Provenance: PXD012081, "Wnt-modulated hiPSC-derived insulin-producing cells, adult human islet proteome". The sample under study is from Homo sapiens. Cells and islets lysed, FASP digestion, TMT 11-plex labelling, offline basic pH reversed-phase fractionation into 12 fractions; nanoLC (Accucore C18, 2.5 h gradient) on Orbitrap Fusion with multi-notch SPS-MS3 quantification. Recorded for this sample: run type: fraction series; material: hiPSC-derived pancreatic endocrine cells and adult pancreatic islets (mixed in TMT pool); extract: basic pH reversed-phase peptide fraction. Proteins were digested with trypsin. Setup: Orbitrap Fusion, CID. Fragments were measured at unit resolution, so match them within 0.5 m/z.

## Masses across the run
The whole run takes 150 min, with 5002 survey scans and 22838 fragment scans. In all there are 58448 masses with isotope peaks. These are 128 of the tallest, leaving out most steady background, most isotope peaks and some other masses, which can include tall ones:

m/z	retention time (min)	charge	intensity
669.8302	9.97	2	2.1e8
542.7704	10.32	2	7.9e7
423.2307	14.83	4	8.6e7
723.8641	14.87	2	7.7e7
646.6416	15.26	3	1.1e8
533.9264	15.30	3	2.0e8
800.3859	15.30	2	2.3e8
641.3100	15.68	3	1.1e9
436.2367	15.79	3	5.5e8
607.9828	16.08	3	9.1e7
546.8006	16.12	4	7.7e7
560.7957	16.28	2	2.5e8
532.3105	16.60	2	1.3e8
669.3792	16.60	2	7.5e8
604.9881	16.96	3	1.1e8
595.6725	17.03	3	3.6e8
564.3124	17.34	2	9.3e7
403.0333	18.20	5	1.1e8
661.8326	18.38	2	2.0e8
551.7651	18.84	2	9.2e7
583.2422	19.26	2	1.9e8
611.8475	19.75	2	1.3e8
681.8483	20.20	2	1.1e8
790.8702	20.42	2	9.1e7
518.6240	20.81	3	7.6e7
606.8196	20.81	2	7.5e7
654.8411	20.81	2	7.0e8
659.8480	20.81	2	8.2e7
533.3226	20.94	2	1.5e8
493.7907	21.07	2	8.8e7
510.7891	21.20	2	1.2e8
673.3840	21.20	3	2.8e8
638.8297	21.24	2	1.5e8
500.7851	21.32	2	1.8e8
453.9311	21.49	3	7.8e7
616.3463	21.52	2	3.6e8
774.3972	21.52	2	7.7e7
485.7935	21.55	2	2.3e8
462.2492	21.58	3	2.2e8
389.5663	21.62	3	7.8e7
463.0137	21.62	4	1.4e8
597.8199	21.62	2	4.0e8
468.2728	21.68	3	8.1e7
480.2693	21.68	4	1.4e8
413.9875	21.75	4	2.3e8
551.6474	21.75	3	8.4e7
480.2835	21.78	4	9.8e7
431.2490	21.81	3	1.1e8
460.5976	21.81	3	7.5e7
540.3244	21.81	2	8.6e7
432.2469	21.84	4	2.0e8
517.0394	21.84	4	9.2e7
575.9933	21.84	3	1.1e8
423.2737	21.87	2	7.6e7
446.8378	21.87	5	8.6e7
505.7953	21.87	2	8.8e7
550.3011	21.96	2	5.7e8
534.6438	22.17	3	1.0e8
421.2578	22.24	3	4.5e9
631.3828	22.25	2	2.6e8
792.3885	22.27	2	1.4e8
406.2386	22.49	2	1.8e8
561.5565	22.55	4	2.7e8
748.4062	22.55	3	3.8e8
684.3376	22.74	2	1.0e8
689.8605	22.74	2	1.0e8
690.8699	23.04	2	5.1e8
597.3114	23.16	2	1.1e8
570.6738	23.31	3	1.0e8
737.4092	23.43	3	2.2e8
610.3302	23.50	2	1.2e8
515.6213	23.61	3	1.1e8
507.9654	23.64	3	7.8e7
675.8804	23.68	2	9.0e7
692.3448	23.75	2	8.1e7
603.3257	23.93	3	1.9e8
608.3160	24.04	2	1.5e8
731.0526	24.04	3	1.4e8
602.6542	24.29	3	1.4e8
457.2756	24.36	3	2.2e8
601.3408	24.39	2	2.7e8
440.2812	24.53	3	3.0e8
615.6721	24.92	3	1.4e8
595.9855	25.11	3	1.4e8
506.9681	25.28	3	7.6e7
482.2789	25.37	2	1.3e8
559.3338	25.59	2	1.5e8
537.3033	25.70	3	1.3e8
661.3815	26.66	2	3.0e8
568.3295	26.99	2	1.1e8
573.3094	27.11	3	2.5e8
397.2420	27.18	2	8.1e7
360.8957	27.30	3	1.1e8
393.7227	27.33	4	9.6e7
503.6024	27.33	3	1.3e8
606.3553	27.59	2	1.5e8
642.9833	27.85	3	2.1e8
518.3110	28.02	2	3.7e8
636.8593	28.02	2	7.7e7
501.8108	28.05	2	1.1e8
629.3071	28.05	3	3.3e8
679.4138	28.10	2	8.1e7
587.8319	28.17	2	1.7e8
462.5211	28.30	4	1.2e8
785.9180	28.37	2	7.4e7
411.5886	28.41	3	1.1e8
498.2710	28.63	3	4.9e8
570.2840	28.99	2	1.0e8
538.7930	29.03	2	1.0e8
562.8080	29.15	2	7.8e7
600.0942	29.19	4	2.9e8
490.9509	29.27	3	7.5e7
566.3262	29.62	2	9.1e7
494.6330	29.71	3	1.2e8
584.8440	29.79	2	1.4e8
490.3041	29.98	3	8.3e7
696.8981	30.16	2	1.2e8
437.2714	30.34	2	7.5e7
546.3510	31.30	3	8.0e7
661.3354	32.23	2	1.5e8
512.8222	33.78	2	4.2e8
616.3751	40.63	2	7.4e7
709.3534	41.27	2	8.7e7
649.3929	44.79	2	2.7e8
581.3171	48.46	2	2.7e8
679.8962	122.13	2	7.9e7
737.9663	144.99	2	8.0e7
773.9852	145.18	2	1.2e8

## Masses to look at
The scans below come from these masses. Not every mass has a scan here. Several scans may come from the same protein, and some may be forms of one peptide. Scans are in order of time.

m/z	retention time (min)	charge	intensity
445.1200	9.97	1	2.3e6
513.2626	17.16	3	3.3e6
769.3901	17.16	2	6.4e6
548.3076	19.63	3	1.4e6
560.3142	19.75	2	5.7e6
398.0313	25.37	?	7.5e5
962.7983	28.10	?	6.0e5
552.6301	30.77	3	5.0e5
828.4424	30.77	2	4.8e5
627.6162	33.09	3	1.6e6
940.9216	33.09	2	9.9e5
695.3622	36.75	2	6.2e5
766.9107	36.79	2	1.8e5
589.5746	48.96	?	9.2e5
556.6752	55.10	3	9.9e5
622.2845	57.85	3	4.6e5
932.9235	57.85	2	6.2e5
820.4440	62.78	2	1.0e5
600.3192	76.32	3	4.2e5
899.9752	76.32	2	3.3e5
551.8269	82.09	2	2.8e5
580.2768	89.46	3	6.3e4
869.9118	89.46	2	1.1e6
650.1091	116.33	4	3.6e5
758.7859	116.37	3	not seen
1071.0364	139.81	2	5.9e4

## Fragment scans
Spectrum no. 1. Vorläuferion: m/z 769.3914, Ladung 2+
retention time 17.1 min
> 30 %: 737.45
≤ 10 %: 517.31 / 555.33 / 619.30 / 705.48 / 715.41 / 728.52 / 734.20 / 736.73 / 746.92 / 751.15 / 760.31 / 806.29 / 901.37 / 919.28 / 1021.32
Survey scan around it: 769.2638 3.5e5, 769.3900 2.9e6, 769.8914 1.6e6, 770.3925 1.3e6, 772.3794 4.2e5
Peaks accounted for:
619.30 y5+
919.28 b7+
Ranking:
  (tmt)-ASETSTIPAM(ox)ER [fairly confident]

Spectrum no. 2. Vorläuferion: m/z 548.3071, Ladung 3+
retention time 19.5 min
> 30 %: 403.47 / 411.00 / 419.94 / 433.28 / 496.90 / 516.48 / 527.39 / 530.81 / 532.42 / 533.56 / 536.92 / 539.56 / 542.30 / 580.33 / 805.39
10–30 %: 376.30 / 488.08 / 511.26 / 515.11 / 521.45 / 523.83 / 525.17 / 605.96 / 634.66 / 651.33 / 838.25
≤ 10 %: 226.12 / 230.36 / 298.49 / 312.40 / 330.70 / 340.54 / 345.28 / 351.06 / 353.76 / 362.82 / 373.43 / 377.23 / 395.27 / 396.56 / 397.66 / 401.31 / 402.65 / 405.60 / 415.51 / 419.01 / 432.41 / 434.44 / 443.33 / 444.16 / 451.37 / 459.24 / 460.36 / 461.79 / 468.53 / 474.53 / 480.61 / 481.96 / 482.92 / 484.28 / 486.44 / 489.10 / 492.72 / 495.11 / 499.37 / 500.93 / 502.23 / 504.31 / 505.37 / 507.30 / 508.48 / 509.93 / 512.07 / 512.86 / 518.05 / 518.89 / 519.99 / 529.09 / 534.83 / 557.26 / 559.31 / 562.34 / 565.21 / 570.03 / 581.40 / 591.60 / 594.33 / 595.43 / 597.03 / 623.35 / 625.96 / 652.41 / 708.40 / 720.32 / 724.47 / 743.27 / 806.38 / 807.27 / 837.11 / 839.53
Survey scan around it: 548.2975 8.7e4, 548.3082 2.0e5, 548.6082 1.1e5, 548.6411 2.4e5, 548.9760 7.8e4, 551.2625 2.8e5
Peaks accounted for:
376.30 y1+
433.28 y2+
580.33 y3+
651.33 y4+
708.40 y5+
805.39 y6+
403.47 y6++
460.36 y7++
511.26 y8++
623.35 b3+
724.47 b4+
362.82 b4++
838.25 b5+
419.94 b5++
468.53 b6++
496.90 b7++
532.42 b8++
605.96 b9++
562.34 y3-H2O+
542.30 p-H2O+++
377.23 y1+ 13C
434.44 y2+ 13C
581.40 y3+ 13C
652.41 y4+ 13C
806.38 y6+ 13C
Ranking:
  (tmt)-QQHTNPGAFGK(tmt) [confident]

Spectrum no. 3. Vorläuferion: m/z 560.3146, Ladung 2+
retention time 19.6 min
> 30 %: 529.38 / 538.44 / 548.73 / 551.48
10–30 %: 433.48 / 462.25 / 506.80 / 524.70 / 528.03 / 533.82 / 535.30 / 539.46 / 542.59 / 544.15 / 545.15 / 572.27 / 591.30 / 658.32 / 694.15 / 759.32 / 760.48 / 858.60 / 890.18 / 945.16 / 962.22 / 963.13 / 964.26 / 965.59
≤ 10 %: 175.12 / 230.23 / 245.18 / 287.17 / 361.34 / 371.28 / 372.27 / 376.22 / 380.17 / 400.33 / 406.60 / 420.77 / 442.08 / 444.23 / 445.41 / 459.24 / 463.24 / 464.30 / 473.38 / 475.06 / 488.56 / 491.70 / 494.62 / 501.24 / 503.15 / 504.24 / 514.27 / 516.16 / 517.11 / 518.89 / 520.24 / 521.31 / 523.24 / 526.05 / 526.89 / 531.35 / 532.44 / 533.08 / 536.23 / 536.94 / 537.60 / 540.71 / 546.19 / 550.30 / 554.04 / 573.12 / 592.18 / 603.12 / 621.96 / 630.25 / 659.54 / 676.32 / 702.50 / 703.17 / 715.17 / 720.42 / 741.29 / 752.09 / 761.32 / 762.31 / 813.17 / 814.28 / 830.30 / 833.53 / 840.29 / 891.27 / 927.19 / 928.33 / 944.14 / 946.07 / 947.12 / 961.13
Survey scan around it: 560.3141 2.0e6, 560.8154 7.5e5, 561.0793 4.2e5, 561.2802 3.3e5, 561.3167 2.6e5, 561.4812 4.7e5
Peaks accounted for:
175.12 y1+
361.34 y3+
462.25 y4+
591.30 y5+
720.42 y6+
287.17 b1+
400.33 b2+
529.38 b3+
658.32 b4+
759.32 b5+
858.60 b6+
444.23 y4-H2O+
741.29 b5-H2O+
501.24 a3+
551.48 p-H2O++
463.24 y4+ 13C
592.18 y5+ 13C
Ranking:
  (tmt)-GLEETVSR [confident]

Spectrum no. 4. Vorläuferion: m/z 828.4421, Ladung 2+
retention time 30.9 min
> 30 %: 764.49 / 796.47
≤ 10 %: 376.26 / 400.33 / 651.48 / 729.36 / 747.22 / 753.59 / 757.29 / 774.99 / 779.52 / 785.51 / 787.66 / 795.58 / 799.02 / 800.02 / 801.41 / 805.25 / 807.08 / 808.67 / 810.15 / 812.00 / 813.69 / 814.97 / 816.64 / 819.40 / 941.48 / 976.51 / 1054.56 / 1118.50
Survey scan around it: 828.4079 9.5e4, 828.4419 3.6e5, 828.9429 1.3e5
Peaks accounted for:
819.40 p-H2O++
Ranking:
  (tmt)-AVSEIM(ox)EM(ox)QK(tmt) [fairly confident]

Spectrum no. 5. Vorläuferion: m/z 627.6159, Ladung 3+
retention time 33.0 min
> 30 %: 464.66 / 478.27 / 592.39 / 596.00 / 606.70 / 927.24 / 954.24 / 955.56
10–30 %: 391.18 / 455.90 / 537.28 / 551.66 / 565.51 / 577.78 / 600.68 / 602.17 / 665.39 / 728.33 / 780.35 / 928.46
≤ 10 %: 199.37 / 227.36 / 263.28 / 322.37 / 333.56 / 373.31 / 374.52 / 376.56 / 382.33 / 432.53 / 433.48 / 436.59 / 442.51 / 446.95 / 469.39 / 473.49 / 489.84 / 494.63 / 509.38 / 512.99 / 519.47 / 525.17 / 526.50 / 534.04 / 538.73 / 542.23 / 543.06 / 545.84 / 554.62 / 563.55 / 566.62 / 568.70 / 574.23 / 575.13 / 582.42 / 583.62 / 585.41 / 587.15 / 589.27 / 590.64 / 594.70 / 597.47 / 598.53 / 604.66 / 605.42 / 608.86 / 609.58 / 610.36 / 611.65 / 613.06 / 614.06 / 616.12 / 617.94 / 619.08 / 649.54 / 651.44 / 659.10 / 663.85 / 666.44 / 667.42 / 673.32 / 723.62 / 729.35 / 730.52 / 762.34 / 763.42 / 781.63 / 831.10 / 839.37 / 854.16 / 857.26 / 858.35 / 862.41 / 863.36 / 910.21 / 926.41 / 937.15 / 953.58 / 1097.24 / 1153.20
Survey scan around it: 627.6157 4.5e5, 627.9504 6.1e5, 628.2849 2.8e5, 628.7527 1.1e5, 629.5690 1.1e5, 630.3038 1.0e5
Peaks accounted for:
322.37 y2+
565.51 y4+
728.33 y5+
857.26 y6+
954.24 y7+
551.66 y8++
608.86 y9++
537.28 b3+
665.39 b4+
927.24 b6+
464.66 b6++
762.34 b5-H2O+
780.35 b5+ or b11++
566.62 y4+ 13C
666.44 b4+ 13C
729.35 y5+ 13C
763.42 b5-H2O+ 13C
858.35 y6+ 13C
Ranking:
  (tmt)-SGYQDM(ox)PEYENFR [confident]

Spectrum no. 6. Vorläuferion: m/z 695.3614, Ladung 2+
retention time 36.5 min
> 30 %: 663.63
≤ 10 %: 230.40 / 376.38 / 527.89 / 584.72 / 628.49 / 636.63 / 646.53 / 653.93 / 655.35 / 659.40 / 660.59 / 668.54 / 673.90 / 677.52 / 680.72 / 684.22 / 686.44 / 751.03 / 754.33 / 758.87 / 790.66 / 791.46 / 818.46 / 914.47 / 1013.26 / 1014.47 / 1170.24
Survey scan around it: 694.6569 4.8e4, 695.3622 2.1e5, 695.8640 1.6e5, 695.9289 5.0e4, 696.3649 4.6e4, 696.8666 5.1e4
Peaks accounted for:
636.63 y3+
754.33 b4+
686.44 p-H2O++
Ranking:
  (tmt)-M(ox)VYDMEK(tmt) [fairly confident]

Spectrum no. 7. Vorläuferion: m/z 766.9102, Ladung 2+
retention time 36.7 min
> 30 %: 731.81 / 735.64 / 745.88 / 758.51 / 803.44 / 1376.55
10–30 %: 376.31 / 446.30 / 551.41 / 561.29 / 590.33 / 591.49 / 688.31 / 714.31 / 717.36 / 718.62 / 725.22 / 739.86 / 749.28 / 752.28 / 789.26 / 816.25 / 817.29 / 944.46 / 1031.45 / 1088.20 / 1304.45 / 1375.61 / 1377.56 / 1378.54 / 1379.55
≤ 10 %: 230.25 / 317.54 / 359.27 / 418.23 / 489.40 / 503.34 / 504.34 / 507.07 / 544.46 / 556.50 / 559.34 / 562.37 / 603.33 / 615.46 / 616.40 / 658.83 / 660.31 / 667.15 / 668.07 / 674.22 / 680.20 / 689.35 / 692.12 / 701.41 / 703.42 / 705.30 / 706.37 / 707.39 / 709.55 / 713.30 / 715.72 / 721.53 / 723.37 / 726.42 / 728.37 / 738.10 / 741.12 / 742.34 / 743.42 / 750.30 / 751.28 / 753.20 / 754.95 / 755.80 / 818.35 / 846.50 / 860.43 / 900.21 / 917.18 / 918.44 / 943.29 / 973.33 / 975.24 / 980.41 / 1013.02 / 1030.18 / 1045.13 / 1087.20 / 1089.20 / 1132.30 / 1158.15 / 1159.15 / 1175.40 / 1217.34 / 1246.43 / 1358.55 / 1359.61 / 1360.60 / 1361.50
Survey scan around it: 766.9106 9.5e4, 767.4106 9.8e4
Peaks accounted for:
616.40 y5+
717.36 y6+
846.50 y7+
446.30 b2+
590.33 b4+
816.25 b6+
418.23 a2+
Ranking:
  (tmt)-SEGSPETLTNLR [leaning]

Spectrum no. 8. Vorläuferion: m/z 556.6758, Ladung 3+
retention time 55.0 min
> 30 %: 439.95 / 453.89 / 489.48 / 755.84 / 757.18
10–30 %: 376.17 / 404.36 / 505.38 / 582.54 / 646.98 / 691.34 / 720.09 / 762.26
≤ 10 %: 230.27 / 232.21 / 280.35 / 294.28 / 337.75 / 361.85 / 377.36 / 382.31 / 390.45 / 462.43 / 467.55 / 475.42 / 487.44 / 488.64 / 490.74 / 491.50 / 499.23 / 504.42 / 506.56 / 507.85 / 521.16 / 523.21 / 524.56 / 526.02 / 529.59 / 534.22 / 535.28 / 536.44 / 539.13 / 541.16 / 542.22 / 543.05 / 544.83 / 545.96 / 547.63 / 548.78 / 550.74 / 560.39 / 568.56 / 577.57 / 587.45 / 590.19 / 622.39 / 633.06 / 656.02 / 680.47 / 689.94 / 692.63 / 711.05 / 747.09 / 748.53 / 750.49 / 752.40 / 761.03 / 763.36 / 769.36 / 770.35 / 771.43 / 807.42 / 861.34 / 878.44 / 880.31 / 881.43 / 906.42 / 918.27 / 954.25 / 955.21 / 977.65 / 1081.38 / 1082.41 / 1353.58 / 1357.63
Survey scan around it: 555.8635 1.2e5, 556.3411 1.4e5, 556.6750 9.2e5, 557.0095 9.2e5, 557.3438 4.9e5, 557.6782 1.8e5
Peaks accounted for:
376.17 y1+
505.38 y2+
691.34 y3+
762.26 y4+
918.27 y6+
1081.38 y7+
541.16 y7++
587.45 b1+
294.28 b1++
404.36 b3++
906.42 b4+
453.89 b4++
977.65 b5+
489.48 b5++
582.54 b6++
646.98 b7++
550.74 p-H2O+++
377.36 y1+ 13C
506.56 y2+ 13C
763.36 y4+ 13C
1082.41 y7+ 13C
Ranking:
  (tmt)-K(tmt)YGVAWEK(tmt) [confident]

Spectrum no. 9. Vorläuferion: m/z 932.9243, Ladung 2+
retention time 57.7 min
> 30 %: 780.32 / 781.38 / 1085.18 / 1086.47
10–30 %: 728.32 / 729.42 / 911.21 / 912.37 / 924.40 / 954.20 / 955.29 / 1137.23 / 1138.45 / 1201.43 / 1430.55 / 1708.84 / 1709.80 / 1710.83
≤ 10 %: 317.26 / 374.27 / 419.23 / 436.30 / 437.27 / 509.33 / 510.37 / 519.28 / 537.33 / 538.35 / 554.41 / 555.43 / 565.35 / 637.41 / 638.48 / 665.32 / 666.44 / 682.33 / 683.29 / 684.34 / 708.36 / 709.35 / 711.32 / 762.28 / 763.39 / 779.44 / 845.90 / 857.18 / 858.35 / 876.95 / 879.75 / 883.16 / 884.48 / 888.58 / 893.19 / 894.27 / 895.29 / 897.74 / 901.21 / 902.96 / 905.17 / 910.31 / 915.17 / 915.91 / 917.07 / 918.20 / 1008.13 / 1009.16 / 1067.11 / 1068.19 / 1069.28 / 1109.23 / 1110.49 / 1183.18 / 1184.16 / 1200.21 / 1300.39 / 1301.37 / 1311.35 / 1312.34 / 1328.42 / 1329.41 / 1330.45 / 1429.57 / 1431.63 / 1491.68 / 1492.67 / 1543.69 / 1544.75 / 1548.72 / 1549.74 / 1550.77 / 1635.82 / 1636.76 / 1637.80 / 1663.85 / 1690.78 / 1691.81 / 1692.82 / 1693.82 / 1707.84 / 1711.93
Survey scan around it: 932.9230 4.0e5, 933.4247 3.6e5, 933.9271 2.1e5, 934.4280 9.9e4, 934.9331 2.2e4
Compared with scan 5, this peptide measures about 15.99 Da lighter. The peaks in common include scan 5's b3+, b4+, y5+, y6+ and y7+. Shifted by that mass: that scan's b6+ to 911.21.
Peaks accounted for:
436.30 y3+
728.32 y5+
857.18 y6+
954.20 y7+
1085.18 y8+
1328.42 y10+
1548.72 y12+
317.26 b1+
374.27 b2+
537.33 b3+
665.32 b4+
780.32 b5+
911.21 b6+
1137.23 b8+
1300.39 b9+
1429.57 b10+
1690.78 b12+
711.32 y5-NH3+
762.28 b5-H2O+
763.39 b5-NH3+
894.27 b6-NH3+
509.33 a3+
637.41 a4+
437.27 y3+ 13C
538.35 b3+ 13C
666.44 b4+ 13C
781.38 b5+ 13C
895.29 b6-NH3+ 13C
Ranking:
  (tmt)-SGYQDMPEYENFR [confident]

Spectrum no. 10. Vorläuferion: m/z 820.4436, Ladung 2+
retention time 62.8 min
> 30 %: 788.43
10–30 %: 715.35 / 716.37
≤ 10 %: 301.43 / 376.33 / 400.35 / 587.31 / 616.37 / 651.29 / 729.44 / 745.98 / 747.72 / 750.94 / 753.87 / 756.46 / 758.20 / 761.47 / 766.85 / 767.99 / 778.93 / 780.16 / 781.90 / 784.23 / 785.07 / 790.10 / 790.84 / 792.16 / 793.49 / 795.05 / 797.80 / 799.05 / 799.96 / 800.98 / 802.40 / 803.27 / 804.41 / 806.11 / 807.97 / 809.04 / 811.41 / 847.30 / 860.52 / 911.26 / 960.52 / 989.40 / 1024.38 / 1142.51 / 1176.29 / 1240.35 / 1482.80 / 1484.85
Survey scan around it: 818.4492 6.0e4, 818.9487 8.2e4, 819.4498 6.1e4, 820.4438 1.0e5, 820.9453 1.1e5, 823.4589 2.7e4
Peaks accounted for:
780.16 y4+
729.44 b5+
989.40 b7+
811.41 p-H2O++
Ranking:
  (tmt)-AVSEIMEM(ox)QK(tmt) [fairly confident]

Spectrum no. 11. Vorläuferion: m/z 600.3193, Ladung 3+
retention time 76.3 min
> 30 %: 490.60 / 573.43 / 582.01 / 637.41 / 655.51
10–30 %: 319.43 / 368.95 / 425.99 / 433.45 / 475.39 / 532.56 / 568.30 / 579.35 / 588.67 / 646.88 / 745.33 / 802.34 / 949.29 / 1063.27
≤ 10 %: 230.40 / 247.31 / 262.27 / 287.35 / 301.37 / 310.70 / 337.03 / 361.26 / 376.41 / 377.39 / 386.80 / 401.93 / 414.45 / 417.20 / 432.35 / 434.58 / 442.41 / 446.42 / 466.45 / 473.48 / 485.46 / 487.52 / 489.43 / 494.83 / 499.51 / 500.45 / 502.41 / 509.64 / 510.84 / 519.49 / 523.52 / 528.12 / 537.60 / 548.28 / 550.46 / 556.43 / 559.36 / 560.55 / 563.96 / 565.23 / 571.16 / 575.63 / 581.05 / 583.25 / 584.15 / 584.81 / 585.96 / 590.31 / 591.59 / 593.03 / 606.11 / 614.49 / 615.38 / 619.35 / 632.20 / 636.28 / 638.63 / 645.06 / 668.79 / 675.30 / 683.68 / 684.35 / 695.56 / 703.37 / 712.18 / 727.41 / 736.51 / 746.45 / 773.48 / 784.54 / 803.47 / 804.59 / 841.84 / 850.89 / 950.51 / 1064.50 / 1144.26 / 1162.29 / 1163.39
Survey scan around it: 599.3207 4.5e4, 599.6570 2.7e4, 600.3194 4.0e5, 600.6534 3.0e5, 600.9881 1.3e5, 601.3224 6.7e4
Peaks accounted for:
376.41 y1+
433.45 y2+
490.60 y3+
637.41 y4+
319.43 y4++
736.51 y5+
368.95 y5++
425.99 y6++
499.51 y7++
528.12 y8++
632.20 b4+
745.33 b5+
802.34 b6+
949.29 b7+
475.39 b7++
532.56 b8++
582.01 b9++
655.51 b10++
377.39 y1+ 13C
434.58 y2+ 13C
746.45 b5+ 13C
803.47 b6+ 13C
Ranking:
  (tmt)-TDEGLGFNVM(ox)GGK(tmt) [confident]

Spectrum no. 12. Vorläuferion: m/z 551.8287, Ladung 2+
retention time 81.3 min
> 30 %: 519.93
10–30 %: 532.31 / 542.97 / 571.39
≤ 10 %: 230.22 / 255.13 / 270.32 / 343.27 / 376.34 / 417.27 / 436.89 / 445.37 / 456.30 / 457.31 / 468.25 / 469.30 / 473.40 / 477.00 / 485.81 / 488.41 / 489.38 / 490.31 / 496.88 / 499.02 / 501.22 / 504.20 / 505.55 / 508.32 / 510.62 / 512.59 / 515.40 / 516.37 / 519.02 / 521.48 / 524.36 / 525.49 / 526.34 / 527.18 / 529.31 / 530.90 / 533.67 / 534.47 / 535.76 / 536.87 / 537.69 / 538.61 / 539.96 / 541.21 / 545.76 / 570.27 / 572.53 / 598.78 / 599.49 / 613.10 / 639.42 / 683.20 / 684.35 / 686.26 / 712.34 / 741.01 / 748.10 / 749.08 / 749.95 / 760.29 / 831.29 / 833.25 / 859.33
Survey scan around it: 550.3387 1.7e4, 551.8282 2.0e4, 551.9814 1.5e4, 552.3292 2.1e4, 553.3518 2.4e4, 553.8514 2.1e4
Peaks accounted for:
532.31 y4+
571.39 b3+
542.97 p-H2O++
572.53 b3+ 13C
Ranking:
  (tmt)-LLDLM(ox)PR [fairly confident]

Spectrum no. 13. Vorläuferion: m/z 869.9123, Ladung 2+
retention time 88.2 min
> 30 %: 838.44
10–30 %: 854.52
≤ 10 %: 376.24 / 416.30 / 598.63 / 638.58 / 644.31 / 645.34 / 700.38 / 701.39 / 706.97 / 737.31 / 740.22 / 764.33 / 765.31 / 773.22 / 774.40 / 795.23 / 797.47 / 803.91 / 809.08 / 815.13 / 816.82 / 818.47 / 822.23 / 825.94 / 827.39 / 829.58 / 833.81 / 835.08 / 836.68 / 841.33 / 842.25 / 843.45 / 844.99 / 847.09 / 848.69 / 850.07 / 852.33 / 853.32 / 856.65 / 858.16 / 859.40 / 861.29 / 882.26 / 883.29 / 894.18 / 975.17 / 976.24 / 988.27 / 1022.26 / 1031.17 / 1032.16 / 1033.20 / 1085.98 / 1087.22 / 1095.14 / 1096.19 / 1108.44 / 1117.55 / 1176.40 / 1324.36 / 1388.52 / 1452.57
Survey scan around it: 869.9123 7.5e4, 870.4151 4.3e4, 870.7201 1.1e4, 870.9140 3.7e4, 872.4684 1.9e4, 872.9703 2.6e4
Peaks accounted for:
764.33 y6+
644.31 b3+
Ranking:
  (tmt)-WLDESDAEM(ox)ELR [fairly confident]

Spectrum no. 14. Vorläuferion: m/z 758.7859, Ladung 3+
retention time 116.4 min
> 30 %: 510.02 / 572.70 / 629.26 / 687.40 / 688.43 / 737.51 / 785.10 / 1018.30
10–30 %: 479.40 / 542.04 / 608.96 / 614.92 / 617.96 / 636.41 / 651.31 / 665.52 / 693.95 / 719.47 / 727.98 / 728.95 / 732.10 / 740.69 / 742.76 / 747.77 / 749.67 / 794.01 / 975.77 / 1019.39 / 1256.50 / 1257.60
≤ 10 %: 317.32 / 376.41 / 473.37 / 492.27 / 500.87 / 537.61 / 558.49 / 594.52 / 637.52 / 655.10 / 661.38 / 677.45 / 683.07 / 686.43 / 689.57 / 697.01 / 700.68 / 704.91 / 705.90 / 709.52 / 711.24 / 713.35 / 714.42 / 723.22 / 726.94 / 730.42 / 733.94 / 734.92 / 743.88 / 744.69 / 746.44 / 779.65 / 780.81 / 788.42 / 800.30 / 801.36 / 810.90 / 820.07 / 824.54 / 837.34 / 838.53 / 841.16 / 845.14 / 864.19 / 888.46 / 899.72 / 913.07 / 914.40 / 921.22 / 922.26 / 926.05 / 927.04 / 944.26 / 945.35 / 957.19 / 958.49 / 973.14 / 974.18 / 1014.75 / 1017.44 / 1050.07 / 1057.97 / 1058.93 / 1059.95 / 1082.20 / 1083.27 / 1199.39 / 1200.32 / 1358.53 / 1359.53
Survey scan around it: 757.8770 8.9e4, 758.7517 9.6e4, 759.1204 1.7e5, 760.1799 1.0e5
Peaks accounted for:
636.41 y3+
737.51 y4+
921.22 y6+
1018.30 y7+
510.02 y7++
479.40 b4++
572.70 b5++
1256.50 b6+
629.26 b6++
677.45 b7++
820.07 b10++
719.47 y4-H2O+
637.52 y3+ 13C
922.26 y6+ 13C
1019.39 y7+ 13C
1257.60 b6+ 13C
Ranking:
  (tmt)-K(tmt)IQEWIPPSTPYK(tmt) [confident]

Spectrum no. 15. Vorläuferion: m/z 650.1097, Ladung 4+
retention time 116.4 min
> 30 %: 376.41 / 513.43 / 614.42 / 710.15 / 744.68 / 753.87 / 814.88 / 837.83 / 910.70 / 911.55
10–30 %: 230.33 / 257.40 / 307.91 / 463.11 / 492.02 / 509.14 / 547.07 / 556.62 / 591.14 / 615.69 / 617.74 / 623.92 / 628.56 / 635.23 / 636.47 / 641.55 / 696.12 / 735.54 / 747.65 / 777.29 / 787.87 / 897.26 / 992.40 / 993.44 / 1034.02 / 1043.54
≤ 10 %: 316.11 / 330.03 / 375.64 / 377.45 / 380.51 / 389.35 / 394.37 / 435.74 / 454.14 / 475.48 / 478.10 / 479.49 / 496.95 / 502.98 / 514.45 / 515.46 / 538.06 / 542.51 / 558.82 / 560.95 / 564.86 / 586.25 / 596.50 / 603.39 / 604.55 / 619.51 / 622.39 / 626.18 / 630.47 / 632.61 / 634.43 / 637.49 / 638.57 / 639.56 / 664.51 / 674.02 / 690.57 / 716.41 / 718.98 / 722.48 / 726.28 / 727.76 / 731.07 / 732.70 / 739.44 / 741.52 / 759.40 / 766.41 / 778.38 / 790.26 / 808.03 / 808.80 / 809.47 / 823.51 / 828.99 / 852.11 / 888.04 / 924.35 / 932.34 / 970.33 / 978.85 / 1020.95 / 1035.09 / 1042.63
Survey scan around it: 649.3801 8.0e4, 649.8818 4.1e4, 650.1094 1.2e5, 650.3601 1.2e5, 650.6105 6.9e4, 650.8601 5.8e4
Peaks accounted for:
376.41 y1+
513.43 y2+
257.40 y2++
614.42 y3+
307.91 y3++
777.29 y4+
463.11 y5++
547.07 y7++
492.02 b5++
556.62 b6++
636.47 b7++
710.15 b8++
753.87 b9++
837.83 b11++
1043.54 b14++
630.47 a2+
641.55 b2-NH3+ or y14-H2O+++
377.45 y1+ 13C
514.45 y2+ 13C
778.38 y4+ 13C
Ranking:
  (tmt)-AK(tmt)PNLEC(cam)FSPAFYTHK(tmt) [confident]

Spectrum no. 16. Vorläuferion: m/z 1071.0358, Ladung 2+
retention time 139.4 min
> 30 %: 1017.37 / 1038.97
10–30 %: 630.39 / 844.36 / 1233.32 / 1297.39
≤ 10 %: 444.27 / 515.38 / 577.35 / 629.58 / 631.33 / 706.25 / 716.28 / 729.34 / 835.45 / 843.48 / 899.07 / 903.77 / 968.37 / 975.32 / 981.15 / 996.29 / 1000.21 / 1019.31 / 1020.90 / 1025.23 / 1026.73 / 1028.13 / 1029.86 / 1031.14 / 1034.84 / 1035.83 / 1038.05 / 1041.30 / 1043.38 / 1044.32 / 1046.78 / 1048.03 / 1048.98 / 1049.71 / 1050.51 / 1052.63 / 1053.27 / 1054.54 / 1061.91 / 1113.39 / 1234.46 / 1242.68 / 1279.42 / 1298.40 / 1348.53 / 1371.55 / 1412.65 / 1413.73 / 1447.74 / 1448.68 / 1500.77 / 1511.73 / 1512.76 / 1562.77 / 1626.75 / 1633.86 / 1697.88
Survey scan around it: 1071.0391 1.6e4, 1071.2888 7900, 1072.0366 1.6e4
Peaks accounted for:
1412.65 y12+
1511.73 y13+
444.27 b2+
515.38 b3+
630.39 b4+
729.34 b5+
844.36 b6+
1242.68 b10+
1500.77 b12+
631.33 b4+ 13C
1413.73 y12+ 13C
1512.76 y13+ 13C
Ranking:
  (tmt)-TLADVN(deam)GVIEEEFTM(ox)AR [confident]

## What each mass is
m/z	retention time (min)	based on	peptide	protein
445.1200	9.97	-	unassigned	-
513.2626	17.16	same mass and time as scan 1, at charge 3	(tmt)-ASETSTIPAM(ox)ER	ACAD10
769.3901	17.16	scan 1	(tmt)-ASETSTIPAM(ox)ER	ACAD10
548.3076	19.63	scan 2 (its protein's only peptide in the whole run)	(tmt)-QQHTNPGAFGK(tmt)	NUDT6 (rests on one peptide)
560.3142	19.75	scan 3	(tmt)-GLEETVSR	KIF5C
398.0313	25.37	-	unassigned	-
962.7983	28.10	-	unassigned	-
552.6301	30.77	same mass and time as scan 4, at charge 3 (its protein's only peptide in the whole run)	(tmt)-AVSEIM(ox)EM(ox)QK(tmt)	IKBIP (rests on one peptide)
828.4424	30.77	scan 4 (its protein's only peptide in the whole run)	(tmt)-AVSEIM(ox)EM(ox)QK(tmt)	IKBIP (rests on one peptide)
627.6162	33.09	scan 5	(tmt)-SGYQDM(ox)PEYENFR	SEC23A
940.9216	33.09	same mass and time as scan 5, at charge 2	(tmt)-SGYQDM(ox)PEYENFR	SEC23A
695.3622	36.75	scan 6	(tmt)-M(ox)VYDMEK(tmt)	NCSTN
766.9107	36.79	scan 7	(tmt)-SEGSPETLTNLR (uncertain)	HACD3, if the peptide is right
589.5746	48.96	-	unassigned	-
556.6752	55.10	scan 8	(tmt)-K(tmt)YGVAWEK(tmt)	LBR
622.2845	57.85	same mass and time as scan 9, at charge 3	(tmt)-SGYQDMPEYENFR	SEC23A
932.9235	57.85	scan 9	(tmt)-SGYQDMPEYENFR	SEC23A
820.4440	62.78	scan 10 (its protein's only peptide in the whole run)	(tmt)-AVSEIMEM(ox)QK(tmt)	IKBIP (rests on one peptide)
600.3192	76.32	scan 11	(tmt)-TDEGLGFNVM(ox)GGK(tmt)	LIN7A
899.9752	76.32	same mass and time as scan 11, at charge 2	(tmt)-TDEGLGFNVM(ox)GGK(tmt)	LIN7A
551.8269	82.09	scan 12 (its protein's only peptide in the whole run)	(tmt)-LLDLM(ox)PR	INTS4 (rests on one peptide)
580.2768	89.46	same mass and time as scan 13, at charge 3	(tmt)-WLDESDAEM(ox)ELR	HACD3
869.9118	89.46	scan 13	(tmt)-WLDESDAEM(ox)ELR	HACD3
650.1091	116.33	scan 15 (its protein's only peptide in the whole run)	(tmt)-AK(tmt)PNLEC(cam)FSPAFYTHK(tmt)	TRAF4 (rests on one peptide)
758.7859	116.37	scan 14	(tmt)-K(tmt)IQEWIPPSTPYK(tmt)	NDUFA12
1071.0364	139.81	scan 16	(tmt)-TLADVN(deam)GVIEEEFTM(ox)AR	KIF5C

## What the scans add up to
- Scans 3 and 16: 2 peptides of Kinesin heavy chain isoform 5C (KIF5C, O60282). These scans cover residues 572-588 and 786-793 of its 957 residues.